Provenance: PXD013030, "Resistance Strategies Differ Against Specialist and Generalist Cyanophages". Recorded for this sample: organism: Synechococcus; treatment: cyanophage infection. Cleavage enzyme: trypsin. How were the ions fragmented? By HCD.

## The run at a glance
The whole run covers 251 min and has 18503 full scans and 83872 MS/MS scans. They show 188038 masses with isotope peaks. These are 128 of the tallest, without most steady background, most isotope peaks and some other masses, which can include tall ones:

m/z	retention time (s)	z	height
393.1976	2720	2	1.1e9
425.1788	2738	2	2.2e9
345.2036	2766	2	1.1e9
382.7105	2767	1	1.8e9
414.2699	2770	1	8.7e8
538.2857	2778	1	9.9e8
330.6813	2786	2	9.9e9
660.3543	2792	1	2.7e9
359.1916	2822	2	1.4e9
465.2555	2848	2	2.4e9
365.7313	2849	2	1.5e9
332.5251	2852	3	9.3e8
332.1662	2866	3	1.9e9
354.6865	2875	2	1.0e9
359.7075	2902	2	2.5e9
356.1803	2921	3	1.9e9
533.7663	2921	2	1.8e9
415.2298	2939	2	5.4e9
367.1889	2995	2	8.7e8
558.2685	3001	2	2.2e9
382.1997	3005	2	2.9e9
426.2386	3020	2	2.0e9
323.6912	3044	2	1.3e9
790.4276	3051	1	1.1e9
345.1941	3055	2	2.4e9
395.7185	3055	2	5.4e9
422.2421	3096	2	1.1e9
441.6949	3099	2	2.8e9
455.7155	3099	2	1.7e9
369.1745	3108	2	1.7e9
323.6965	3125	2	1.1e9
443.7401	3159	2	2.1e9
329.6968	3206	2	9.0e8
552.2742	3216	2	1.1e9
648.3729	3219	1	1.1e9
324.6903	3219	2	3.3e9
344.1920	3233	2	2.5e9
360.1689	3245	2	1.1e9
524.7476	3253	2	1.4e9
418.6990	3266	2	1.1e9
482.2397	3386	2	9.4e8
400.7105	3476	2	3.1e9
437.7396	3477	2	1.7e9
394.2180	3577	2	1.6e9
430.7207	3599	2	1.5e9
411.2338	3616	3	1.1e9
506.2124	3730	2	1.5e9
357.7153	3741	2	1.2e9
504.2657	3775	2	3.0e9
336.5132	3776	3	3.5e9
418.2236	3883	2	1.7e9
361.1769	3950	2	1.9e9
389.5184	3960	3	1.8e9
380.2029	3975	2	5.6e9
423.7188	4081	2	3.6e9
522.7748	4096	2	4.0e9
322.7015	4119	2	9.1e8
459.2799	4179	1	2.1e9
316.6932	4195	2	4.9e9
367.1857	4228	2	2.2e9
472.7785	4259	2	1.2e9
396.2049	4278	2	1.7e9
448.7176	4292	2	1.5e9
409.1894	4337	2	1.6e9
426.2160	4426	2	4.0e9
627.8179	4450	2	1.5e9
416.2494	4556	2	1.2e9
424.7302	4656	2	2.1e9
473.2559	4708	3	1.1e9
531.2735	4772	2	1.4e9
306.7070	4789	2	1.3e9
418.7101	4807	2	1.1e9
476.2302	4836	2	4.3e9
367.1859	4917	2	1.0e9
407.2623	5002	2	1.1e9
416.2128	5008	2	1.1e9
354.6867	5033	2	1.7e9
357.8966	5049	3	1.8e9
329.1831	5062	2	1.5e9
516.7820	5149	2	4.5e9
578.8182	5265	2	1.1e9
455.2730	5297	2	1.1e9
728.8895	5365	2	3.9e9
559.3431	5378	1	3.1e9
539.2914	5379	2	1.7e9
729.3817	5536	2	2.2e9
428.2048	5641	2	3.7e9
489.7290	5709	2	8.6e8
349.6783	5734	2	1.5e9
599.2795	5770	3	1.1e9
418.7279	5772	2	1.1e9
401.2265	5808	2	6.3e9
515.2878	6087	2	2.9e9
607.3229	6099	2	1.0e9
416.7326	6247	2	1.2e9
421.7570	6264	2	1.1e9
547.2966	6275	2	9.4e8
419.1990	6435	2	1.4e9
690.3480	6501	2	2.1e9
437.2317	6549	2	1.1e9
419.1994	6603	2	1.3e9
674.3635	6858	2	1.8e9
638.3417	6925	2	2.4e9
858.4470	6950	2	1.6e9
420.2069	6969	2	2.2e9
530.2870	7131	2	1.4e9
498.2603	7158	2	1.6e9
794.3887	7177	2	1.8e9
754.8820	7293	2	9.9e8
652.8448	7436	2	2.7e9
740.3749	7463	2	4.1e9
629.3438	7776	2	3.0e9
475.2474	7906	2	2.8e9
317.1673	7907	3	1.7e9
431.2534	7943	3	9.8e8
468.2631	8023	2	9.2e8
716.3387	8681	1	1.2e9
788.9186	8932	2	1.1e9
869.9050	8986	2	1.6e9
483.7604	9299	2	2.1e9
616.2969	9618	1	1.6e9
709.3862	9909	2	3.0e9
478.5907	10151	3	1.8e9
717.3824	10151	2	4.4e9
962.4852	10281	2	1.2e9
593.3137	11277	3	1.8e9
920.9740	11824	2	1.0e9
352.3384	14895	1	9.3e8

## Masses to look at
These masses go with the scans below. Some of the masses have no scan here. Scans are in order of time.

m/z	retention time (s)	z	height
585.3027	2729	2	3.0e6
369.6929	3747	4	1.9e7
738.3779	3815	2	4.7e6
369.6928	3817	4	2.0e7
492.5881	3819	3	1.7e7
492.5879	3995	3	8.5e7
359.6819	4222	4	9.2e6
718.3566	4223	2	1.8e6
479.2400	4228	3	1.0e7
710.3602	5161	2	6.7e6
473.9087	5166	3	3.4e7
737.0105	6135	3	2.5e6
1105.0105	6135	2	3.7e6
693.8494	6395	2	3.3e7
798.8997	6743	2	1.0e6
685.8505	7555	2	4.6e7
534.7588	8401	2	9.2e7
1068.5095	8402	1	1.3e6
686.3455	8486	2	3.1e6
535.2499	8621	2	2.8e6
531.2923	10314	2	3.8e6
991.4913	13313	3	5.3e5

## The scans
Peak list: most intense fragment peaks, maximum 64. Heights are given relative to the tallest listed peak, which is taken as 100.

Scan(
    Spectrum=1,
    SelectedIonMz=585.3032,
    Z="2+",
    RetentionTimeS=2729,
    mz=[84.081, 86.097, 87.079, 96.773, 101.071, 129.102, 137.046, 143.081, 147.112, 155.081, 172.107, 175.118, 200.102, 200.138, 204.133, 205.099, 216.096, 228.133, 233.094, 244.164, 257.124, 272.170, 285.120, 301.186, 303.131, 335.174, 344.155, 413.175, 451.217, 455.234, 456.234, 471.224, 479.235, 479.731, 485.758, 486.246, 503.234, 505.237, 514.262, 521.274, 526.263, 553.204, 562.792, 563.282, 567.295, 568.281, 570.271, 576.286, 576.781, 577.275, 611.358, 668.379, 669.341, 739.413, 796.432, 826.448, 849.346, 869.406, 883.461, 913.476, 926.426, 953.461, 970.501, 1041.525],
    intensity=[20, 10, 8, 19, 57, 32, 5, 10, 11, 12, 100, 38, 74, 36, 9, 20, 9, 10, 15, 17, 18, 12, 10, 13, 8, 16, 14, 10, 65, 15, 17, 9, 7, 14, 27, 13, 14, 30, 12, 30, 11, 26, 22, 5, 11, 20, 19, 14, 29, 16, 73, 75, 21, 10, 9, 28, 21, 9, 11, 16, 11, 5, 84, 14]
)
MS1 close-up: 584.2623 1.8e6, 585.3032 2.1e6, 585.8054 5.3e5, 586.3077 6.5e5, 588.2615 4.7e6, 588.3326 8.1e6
Explained peaks: 84.081: imm K-NH3; 101.071: imm Q; 129.102: y1-H2O; 143.081: b2; 147.112: y1; 172.107: a3; 200.102: b3; 244.164: y2; 257.124: b4; 344.155: b5; 413.175: b6-H2O; 485.758: y9^2; 514.262: y10^2; 611.358: y5; 739.413: y6; 826.448: y7; 913.476: y8; 970.501: y9
First choice: AAGGSSQPNRPK (0.75)

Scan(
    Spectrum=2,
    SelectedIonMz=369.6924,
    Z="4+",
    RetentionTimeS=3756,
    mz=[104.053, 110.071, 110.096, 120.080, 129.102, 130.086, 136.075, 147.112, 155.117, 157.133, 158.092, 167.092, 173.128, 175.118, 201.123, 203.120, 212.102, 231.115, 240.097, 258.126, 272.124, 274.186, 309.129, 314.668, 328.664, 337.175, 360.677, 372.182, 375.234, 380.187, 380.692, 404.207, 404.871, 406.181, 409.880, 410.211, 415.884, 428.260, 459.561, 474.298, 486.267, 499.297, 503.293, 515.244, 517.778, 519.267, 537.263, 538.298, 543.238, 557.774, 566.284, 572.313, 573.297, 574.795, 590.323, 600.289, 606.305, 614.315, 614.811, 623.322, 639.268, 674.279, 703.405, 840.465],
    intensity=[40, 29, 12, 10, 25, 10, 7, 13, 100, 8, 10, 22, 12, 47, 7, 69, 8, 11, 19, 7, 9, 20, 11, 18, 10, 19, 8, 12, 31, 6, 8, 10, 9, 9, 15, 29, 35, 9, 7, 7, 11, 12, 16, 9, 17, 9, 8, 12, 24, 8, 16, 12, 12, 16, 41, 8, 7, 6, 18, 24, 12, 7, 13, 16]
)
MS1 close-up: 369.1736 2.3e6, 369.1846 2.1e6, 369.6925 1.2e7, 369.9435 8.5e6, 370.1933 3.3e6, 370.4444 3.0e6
Explained peaks: 104.053: imm M; 110.071: imm H; 158.092: y1-NH3; 173.128: internal LS-CO; 175.118: y1; 201.123: internal LS; 203.120: a2; 212.102: internal PN; 231.115: b2; 274.186: y2; 309.129: internal NH(cam); 375.234: y3; 406.181: internal PNH(cam); 415.884: y10^3; 459.561: y11^3; 486.267: y4-NH3; 503.293: y4; 517.778: y8^2; 543.238: internal PNH(cam)H; 566.284: y9-NH3^2; 572.313: y5-H2O; 573.297: y5-NH3; 574.795: y9^2; 590.323: y5; 614.315: y10-H2O^2; 614.811: y10-NH3^2; 623.322: y10^2; 703.405: y6; 840.465: y7
First choice: VMPNH(cam)HLSQTVR (0.80) or VMPNHH(cam)LSQTVR (0.10)
Localization is not certain.

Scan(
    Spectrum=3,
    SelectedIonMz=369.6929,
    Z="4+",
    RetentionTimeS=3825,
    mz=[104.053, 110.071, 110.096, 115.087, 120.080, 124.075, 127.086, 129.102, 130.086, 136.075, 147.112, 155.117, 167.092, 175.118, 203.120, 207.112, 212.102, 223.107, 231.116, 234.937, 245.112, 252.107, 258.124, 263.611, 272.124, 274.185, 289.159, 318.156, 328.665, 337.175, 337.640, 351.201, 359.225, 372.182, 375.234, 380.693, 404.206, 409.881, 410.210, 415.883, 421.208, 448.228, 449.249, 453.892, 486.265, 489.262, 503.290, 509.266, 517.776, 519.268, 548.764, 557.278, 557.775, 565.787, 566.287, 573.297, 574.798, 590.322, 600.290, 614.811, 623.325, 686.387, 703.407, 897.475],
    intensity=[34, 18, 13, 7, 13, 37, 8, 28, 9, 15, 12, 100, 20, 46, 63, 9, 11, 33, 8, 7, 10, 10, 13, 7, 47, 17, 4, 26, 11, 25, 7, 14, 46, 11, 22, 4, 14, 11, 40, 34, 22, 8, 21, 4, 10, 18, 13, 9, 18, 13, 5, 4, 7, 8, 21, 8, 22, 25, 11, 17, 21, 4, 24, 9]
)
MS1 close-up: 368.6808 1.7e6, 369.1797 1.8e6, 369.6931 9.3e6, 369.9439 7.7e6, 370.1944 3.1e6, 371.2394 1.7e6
Explained peaks: 104.053: imm M; 110.071: imm H; 175.118: y1; 203.120: a2; 231.116: b2; 274.185: y2; 375.234: y3; 415.883: y10^3; 449.249: y7^2; 486.265: y4-NH3; 503.290: y4; 509.266: y8-NH3^2; 517.776: y8^2; 565.787: y9-H2O^2; 566.287: y9-NH3^2; 573.297: y5-NH3; 574.798: y9^2; 590.322: y5; 614.811: y10-NH3^2; 623.325: y10^2; 686.387: y6-NH3; 703.407: y6; 897.475: y7
First choice: VMPNHH(cam)LSQTVR (0.85) or VMPNH(cam)HLSQTVR (0.05)
Localization is not certain.

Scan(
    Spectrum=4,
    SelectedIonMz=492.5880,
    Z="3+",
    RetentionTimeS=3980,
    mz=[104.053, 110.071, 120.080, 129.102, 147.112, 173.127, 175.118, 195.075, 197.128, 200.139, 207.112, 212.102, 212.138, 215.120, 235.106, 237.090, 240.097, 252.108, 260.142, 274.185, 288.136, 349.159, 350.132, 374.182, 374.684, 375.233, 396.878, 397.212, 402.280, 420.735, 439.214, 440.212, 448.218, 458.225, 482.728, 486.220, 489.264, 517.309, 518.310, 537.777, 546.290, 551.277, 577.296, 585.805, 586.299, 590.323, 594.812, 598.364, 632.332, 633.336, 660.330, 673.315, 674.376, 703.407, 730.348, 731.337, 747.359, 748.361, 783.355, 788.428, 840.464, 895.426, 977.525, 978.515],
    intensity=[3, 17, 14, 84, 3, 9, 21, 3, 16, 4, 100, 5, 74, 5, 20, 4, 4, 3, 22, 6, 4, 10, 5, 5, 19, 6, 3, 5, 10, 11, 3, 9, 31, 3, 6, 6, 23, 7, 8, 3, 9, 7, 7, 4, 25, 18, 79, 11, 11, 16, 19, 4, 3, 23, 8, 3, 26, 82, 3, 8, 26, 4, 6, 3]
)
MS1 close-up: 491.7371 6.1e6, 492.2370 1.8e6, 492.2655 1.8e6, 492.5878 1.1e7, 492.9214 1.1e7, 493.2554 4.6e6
The same neutral mass as scan 3, at another charge, but 3 min later. A modification may sit on another residue here, which would move the fragments between the two sites. Recurring here: that scan's y1, y2, y3, y5 and y6.
Explained peaks: 104.053: imm M; 110.071: imm H; 129.102: a1; 175.118: y1; 212.102: internal PN; 252.108: internal NH; 260.142: a2; 274.185: y2; 288.136: b2; 349.159: internal PNH; 375.233: y3; 396.878: y10^3; 420.735: y7^2; 486.220: internal PNHH; 489.264: y8^2; 537.777: y9-NH3^2; 546.290: y9^2; 585.805: y10-H2O^2; 586.299: y10-NH3^2; 590.323: y5; 594.812: y10^2; 660.330: y11^2; 703.407: y6; 840.464: y7; 977.525: y8
First choice: (cam)-VMPNHHLSQTVR (0.75)

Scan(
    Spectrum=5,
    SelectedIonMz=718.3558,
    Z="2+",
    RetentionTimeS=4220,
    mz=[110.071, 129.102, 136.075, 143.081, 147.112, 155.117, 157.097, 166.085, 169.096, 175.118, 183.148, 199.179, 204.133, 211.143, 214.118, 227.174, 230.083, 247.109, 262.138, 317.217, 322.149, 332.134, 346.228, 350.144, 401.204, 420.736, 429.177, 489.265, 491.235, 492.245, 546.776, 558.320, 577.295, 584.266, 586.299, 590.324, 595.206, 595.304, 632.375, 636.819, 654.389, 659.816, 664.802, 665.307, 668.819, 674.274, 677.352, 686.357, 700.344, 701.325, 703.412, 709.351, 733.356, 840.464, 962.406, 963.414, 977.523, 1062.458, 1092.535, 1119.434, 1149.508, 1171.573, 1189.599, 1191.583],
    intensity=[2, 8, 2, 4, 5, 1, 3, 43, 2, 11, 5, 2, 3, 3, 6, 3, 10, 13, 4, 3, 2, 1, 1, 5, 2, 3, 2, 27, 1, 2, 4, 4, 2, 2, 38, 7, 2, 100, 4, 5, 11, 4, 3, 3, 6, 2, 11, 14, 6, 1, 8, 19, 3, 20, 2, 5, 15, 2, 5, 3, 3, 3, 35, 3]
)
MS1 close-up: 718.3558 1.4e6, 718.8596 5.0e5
Compared with scan 3, this peptide measures about 40.05 Da lighter. Shared peaks include that scan's y1, y5 and y6.
Explained peaks: 110.071: imm H; 175.118: y1; 247.109: b2; 350.144: internal PN(deam)H; 420.736: y7^2; 489.265: y8^2; 546.776: y9^2; 586.299: y10-H2O^2; 590.324: y5; 595.304: y10^2; 636.819: y11-CH4SO^2; 659.816: y11-H2O^2; 668.819: y11^2; 686.357: p-CH4SO^2; 703.412: y6; 709.351: p-H2O^2; 840.464: y7; 977.523: y8; 1189.599: y10
First choice: VM(ox)PN(deam)HHLSQTVR (0.99)

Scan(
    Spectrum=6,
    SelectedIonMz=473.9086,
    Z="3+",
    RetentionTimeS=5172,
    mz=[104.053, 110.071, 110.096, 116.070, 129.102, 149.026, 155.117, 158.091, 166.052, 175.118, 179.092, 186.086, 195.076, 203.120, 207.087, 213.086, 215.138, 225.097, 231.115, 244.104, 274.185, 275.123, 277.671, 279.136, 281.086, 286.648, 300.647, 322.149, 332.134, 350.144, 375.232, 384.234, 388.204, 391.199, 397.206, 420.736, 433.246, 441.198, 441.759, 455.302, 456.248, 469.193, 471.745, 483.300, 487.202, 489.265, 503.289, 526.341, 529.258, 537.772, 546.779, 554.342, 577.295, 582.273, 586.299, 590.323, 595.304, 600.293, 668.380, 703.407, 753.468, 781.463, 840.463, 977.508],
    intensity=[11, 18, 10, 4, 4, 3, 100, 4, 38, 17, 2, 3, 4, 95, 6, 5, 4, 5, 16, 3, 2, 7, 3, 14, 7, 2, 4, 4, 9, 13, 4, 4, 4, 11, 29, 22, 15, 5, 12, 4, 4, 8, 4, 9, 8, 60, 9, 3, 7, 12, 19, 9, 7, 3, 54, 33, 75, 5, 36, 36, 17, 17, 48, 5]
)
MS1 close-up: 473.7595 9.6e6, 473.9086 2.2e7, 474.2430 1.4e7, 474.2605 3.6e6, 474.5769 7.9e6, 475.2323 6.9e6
Compared with scan 5, this peptide measures about 15.99 Da lighter. The peaks in common include scan 5's y1, y5, y6, y7, y7^2, y8^2, y9^2 and y10^2. Shifted by that mass: that scan's b2 to 231.115.
Explained peaks: 104.053: imm M; 110.071: imm H; 158.091: y1-NH3; 175.118: y1; 203.120: a2; 213.086: internal PN(deam); 231.115: b2; 274.185: y2; 275.123: internal HH; 350.144: internal PN(deam)H; 375.232: y3; 397.206: y10^3; 420.736: y7^2; 487.202: internal PN(deam)HH; 489.265: y8^2; 503.289: y4; 537.772: y9-H2O^2; 546.779: y9^2; 586.299: y10-H2O^2; 590.323: y5; 595.304: y10^2; 703.407: y6; 840.463: y7
First choice: VMPN(deam)HHLSQTVR (0.99)

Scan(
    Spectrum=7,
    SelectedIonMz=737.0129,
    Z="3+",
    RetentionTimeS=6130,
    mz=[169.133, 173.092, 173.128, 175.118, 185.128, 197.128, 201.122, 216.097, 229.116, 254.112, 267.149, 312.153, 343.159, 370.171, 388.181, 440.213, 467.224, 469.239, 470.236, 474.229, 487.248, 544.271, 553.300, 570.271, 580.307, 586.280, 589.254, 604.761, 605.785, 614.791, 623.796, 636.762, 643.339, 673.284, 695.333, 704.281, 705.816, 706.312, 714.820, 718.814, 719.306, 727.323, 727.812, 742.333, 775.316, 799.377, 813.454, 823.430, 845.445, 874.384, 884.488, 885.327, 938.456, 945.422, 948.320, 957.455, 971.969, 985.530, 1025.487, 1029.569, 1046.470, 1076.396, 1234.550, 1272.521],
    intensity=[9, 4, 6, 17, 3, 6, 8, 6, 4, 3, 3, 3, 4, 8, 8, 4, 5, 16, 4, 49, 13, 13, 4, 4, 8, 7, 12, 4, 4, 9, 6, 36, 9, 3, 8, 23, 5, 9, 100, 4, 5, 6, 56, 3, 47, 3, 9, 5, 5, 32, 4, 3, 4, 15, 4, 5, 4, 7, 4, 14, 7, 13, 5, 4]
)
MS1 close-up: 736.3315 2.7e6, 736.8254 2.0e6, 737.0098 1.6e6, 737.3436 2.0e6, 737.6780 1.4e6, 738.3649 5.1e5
Explained peaks: 173.092: b2; 175.118: y1; 370.171: b4-H2O; 388.181: b4; 469.239: b5-H2O; 474.229: y4; 487.248: b5; 589.254: y5; 704.281: y6; 775.316: y7; 874.384: y8; 945.422: y9; 957.455: b10-H2O; 1046.470: y10; 1234.550: y12
First choice: ATNTVSQSSVSTTAVADDPSDR (0.99)

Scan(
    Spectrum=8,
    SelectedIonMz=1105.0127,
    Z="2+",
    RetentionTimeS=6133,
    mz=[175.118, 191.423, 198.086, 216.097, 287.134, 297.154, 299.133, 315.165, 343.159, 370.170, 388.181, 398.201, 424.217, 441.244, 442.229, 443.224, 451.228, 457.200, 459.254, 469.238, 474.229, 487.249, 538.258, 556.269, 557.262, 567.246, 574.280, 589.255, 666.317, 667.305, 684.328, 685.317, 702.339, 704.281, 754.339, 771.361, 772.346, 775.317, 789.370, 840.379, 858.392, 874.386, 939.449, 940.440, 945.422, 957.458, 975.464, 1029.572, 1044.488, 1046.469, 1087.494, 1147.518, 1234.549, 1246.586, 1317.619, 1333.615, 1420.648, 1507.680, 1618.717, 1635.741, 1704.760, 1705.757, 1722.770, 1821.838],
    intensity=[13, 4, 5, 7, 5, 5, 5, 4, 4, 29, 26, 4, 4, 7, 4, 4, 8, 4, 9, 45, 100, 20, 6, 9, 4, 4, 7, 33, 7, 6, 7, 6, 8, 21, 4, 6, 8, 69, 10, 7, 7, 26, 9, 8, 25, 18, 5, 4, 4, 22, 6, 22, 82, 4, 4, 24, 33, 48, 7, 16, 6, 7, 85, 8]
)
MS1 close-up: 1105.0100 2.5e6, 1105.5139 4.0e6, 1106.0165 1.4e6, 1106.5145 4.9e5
Same neutral mass as scan 7, at another charge and at about the same time. The peaks in common include scan 7's y4, y5, y6, y7, y8, y9, y10 and y12.
Explained peaks: 175.118: y1; 198.086: internal TN-H2O; 216.097: internal TN; 287.134: b3; 297.154: internal NTV-H2O; 315.165: internal NTV; 370.170: b4-H2O; 388.181: b4; 457.200: y4-NH3; 459.254: a5; 469.238: b5-H2O; 474.229: y4; 487.249: b5; 556.269: b6-H2O; 574.280: b6; 589.255: y5; 667.305: y13^2; 684.328: b7-H2O; 685.317: b7-NH3; 702.339: b7; 704.281: y6; 754.339: y15^2; 771.361: b8-H2O; 772.346: b8-NH3; 775.317: y7; 789.370: b8; 858.392: b9-H2O; 874.386: y8; 945.422: y9; 957.458: b10-H2O; 975.464: b10; 1044.488: b11-H2O; 1046.469: y10; 1147.518: y11; 1234.549: y12; 1246.586: b13-H2O; 1317.619: b14-H2O; 1333.615: y13; 1420.648: y14; 1507.680: y15; 1618.717: y16-NH3; 1635.741: y16; 1704.760: y17-H2O; 1705.757: y17-NH3; 1722.770: y17; 1821.838: y18
First choice: ATNTVSQSSVSTTAVADDPSDR (0.99)

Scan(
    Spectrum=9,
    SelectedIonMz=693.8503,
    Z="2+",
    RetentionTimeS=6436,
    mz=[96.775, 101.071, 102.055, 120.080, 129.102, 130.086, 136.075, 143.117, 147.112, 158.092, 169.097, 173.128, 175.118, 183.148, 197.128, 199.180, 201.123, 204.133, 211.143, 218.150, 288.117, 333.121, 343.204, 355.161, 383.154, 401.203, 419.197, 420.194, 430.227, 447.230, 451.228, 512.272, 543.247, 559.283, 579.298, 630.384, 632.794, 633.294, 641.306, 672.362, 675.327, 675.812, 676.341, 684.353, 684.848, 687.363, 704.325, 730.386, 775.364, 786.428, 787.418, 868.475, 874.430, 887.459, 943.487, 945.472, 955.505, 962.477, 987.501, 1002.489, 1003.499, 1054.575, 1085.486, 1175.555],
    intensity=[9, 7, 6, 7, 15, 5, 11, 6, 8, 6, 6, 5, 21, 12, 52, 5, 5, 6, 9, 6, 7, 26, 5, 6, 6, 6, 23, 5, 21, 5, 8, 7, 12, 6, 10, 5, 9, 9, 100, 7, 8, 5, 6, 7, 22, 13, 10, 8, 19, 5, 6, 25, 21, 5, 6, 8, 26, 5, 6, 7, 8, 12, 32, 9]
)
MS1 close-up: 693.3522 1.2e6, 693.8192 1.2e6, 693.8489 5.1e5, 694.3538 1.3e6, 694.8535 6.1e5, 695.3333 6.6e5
Explained peaks: 102.055: imm E; 129.102: y1-H2O; 130.086: y1-NH3; 147.112: y1; 158.092: a2; 201.123: y2-NH3; 218.150: y2; 333.121: b3; 430.227: y4; 672.362: y6; 684.848: p-H2O^2; 868.475: y8; 955.505: y9; 1054.575: y10
First choice: NAM(ox)VSPVLEPDAK (0.99)

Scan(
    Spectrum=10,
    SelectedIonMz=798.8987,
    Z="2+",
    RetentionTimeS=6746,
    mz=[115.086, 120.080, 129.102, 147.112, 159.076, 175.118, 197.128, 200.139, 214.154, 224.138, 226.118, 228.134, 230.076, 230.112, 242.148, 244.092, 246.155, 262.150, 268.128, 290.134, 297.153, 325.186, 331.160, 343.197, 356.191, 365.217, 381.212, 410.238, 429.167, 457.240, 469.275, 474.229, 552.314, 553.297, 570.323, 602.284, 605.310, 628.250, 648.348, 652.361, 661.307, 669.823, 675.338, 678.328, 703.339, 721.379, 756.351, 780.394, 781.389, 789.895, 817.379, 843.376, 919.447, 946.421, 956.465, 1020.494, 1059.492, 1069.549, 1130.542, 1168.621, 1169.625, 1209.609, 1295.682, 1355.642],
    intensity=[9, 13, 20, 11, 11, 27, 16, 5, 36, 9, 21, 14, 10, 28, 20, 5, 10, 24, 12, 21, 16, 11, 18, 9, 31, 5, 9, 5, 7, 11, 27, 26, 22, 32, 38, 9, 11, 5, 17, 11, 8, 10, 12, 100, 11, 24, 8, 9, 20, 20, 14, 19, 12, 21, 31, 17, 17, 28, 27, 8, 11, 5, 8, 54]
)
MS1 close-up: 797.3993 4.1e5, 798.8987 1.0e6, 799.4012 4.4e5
Explained peaks: 175.118: y1; 214.154: a2; 224.138: b2-H2O; 242.148: b2; 262.150: y2; 297.153: internal PQA; 410.238: internal IPQA; 474.229: y4; 602.284: y5; 669.823: y12-NH3^2; 678.328: y12^2; 703.339: y6; 789.895: p-H2O^2; 817.379: y7; 946.421: y8; 1059.492: y9; 1130.542: y10; 1355.642: y12
First choice: QIPQALENTQPDSR (0.99)

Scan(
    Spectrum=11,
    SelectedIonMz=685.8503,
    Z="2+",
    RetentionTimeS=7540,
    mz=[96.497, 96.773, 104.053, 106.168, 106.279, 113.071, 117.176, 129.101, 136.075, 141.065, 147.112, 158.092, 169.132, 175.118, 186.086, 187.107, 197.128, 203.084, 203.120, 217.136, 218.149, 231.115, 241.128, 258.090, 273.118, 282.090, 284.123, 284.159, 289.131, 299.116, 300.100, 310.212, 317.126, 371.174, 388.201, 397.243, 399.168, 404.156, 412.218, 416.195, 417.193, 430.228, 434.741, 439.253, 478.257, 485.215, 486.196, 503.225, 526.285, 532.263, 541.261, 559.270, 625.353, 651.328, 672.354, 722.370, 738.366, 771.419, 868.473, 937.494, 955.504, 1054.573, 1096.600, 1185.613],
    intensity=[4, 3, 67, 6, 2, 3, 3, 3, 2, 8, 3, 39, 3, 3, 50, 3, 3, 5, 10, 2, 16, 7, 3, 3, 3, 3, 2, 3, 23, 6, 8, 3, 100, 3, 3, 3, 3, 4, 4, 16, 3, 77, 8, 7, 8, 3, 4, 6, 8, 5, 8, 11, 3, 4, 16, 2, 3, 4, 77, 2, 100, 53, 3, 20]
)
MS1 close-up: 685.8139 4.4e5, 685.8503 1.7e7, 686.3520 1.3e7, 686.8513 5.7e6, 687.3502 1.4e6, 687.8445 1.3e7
Against scan 9, this peptide measures about 16.00 Da lighter. Shared peaks include that scan's y1, y2, y4, y6, y8, y9 and y10. Shifted by that mass: scan 9's b3 to 317.126.
Explained peaks: 104.053: imm M; 129.101: y1-H2O; 147.112: y1; 158.092: a2; 169.132: internal PV-CO; 186.086: b2; 187.107: internal VS; 197.128: internal PV; 203.084: internal AM; 203.120: internal MV-CO; 218.149: y2; 231.115: internal MV; 284.123: internal PDA; 284.159: internal VSP; 289.131: a3; 299.116: b3-H2O; 300.100: b3-NH3; 310.212: internal PVL; 317.126: b3; 388.201: a4; 397.243: internal SPVL; 399.168: b4-NH3; 412.218: y4-H2O; 416.195: b4; 430.228: y4; 434.741: y8^2; 439.253: internal PVLE; 478.257: y9^2; 485.215: b5-H2O; 486.196: b5-NH3; 503.225: b5; 541.261: y5-H2O; 559.270: y5; 651.328: internal PVLEPD; 672.354: y6; 771.419: y7; 868.473: y8; 937.494: y9-H2O; 955.504: y9; 1054.573: y10; 1185.613: y11
First choice: NAMVSPVLEPDAK (0.99)

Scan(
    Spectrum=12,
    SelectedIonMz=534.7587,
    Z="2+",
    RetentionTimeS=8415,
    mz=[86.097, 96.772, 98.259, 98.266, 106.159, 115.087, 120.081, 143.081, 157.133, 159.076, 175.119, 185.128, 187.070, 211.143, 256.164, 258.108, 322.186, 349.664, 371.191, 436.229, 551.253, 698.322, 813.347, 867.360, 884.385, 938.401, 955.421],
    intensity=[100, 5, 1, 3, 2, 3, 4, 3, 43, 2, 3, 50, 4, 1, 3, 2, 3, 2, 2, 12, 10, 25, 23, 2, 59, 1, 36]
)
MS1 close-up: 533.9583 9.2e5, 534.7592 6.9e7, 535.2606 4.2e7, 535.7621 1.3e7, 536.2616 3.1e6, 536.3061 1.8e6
Explained peaks: 86.097: imm L/I; 115.087: internal AA-CO; 120.081: imm F; 143.081: internal AA; 157.133: a2; 159.076: internal AD-CO; 175.119: y1; 185.128: b2; 187.070: internal AD; 256.164: b3; 258.108: internal AAD; 322.186: y2; 349.664: y5^2; 371.191: b4; 436.229: y3; 551.253: y4; 698.322: y5; 813.347: y6; 867.360: y7-NH3; 884.385: y7; 938.401: y8-NH3; 955.421: y8
First choice: IAADFDNFR (0.99)

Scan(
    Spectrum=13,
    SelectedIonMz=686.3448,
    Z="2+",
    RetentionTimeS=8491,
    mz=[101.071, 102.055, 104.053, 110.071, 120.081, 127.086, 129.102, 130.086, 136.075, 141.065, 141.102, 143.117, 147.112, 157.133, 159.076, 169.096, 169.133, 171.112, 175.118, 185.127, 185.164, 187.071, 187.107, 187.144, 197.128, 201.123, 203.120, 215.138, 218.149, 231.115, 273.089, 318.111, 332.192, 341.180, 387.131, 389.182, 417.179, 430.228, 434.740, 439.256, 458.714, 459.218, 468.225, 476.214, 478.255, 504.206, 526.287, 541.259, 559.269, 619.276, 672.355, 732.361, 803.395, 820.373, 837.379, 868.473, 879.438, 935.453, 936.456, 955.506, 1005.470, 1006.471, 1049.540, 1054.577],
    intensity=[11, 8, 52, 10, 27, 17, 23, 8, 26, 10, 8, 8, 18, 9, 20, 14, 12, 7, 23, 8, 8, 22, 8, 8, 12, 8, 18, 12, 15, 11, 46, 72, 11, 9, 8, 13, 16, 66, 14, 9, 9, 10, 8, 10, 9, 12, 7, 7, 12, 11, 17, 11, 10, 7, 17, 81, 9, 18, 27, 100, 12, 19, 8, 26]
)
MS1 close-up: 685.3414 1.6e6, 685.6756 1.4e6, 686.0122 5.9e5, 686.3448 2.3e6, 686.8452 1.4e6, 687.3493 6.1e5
Compared with scan 11, this peptide measures about 0.99 Da heavier. Recurring here: scan 11's y4, y5, y6, y8, y8^2, y9, y9^2 and y10. Moved by the same mass: that scan's b2 to 187.071, b3 to 318.111, b4 to 417.179, b5 to 504.206.
Explained peaks: 102.055: imm E; 104.053: imm M; 129.102: y1-H2O; 130.086: y1-NH3; 147.112: y1; 159.076: a2; 169.096: internal VS-H2O; 169.133: internal PV-CO; 187.071: b2; 187.107: internal VS; 197.128: internal PV; 201.123: y2-NH3; 203.120: internal MV-CO; 218.149: y2; 231.115: internal MV; 318.111: b3; 389.182: a4; 417.179: b4; 430.228: y4; 434.740: y8^2; 439.256: internal PVLE; 476.214: a5; 478.255: y9^2; 504.206: b5; 541.259: y5-H2O; 559.269: y5; 672.355: y6; 868.473: y8; 955.506: y9; 1054.577: y10
First choice: N(deam)AMVSPVLEPDAK (0.98)

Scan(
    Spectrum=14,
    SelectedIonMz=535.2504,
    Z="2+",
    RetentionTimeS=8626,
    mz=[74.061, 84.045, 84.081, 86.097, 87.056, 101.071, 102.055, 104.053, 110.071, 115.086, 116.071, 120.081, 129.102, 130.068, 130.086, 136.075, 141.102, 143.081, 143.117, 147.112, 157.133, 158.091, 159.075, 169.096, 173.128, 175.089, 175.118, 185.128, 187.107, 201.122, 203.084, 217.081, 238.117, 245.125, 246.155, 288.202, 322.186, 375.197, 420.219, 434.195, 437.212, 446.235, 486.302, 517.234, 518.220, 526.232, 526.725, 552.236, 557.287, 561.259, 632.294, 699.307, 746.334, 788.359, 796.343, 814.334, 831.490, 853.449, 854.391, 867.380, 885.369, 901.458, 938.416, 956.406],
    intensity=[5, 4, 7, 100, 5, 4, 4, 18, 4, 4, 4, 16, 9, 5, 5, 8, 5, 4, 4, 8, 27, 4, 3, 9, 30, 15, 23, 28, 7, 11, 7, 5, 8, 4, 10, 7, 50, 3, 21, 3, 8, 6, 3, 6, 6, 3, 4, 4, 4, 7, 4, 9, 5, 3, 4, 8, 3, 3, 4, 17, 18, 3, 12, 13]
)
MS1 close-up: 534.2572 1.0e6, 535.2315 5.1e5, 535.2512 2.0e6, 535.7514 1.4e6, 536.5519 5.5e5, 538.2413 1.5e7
Against scan 12, the neutral mass is about 0.98 Da heavier. The peaks in common include that scan's b2, y1 and y2. Shifted by that mass: that scan's y3 to 437.212, y4 to 552.236, y5 to 699.307, y6 to 814.334, y7 to 885.369.
Explained peaks: 86.097: imm L/I; 115.086: internal AA-CO; 120.081: imm F; 143.081: internal AA; 157.133: a2; 158.091: y1-NH3; 175.118: y1; 185.128: b2; 322.186: y2; 437.212: y3; 552.236: y4; 699.307: y5; 814.334: y6; 885.369: y7; 956.406: y8
First choice: IAADFDN(deam)FR (0.99)

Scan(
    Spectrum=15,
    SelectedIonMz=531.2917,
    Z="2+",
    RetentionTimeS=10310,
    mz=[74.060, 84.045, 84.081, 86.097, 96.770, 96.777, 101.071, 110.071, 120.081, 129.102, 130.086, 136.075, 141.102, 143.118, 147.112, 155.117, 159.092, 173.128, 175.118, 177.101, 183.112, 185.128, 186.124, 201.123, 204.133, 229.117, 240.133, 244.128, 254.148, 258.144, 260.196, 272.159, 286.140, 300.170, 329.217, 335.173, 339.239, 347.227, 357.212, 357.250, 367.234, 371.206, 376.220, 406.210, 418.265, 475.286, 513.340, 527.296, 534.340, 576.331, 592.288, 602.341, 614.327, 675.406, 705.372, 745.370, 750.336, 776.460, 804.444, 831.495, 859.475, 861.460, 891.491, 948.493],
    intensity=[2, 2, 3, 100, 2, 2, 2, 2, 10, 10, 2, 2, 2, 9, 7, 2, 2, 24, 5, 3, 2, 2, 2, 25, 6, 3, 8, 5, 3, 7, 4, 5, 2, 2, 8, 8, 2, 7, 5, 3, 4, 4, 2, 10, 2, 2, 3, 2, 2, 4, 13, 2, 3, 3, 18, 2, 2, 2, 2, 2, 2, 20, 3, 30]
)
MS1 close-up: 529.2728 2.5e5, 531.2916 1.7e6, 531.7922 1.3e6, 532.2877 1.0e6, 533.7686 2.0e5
Explained peaks: 84.081: imm K-NH3; 86.097: imm L/I; 129.102: y1-H2O; 130.086: y1-NH3; 147.112: y1; 159.092: imm W; 173.128: a2; 183.112: b2-H2O; 186.124: y2-H2O; 201.123: b2; 204.133: y2; 240.133: b3-H2O; 244.128: internal SGV; 258.144: b3; 300.170: internal LW; 329.217: a4; 335.173: y3; 357.212: b4; 371.206: internal LWA; 406.210: y4; 592.288: y5; 705.372: y6; 804.444: y7; 861.460: y8; 948.493: y9
First choice: ISGVLWAMGK (0.99)

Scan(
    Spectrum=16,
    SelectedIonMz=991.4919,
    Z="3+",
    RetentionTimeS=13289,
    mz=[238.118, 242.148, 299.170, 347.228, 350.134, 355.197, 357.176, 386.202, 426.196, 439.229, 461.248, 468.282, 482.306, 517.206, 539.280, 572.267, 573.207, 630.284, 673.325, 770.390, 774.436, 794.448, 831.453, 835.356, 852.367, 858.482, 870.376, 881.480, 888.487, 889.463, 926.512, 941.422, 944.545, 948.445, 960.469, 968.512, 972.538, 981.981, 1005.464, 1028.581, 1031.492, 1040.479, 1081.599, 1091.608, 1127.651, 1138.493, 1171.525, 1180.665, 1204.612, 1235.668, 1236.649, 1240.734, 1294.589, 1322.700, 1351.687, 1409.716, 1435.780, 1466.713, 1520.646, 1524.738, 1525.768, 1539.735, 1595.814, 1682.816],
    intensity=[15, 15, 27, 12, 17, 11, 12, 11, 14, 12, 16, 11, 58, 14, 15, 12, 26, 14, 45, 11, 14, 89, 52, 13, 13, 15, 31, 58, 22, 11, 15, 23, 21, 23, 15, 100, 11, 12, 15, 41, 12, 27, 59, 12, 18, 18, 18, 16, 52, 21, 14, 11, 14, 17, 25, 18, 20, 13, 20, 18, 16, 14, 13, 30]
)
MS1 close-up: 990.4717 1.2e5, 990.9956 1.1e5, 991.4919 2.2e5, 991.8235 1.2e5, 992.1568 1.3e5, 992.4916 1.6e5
Explained peaks: 350.134: internal SFD; 355.197: internal PSAV; 468.282: internal PTVAV; 482.306: y4; 573.207: b6; 794.448: y7; 852.367: b9-H2O; 870.376: b9; 881.480: y8; 941.422: b10; 968.512: y9; 1040.479: b11; 1081.599: y10; 1180.665: y11; 1435.780: y14
First choice: VDGDGEPTVAVM(ox)SFDPSAVLSSPTNPPLR as its M+1 isotope (0.85)

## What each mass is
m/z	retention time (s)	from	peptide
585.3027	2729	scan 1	AAGGSSQPNRPK (uncertain)
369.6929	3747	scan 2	VMPNH(cam)HLSQTVR (site uncertain)
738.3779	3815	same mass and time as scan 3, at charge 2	VMPNHH(cam)LSQTVR (site uncertain)
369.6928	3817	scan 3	VMPNHH(cam)LSQTVR (site uncertain)
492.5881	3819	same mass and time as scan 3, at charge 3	VMPNHH(cam)LSQTVR (site uncertain)
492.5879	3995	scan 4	(cam)-VMPNHHLSQTVR (uncertain)
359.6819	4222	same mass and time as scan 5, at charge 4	VM(ox)PN(deam)HHLSQTVR
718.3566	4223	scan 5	VM(ox)PN(deam)HHLSQTVR
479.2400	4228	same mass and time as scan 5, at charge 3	VM(ox)PN(deam)HHLSQTVR
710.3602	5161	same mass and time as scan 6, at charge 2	VMPN(deam)HHLSQTVR
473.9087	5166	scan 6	VMPN(deam)HHLSQTVR
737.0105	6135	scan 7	ATNTVSQSSVSTTAVADDPSDR
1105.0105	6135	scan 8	ATNTVSQSSVSTTAVADDPSDR
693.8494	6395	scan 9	NAM(ox)VSPVLEPDAK
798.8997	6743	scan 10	QIPQALENTQPDSR
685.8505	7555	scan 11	NAMVSPVLEPDAK
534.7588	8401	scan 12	IAADFDNFR
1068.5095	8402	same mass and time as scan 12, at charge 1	IAADFDNFR
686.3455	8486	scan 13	N(deam)AMVSPVLEPDAK
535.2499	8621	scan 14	IAADFDN(deam)FR
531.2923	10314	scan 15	ISGVLWAMGK
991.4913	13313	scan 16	VDGDGEPTVAVM(ox)SFDPSAVLSSPTNPPLR as its M+1 isotope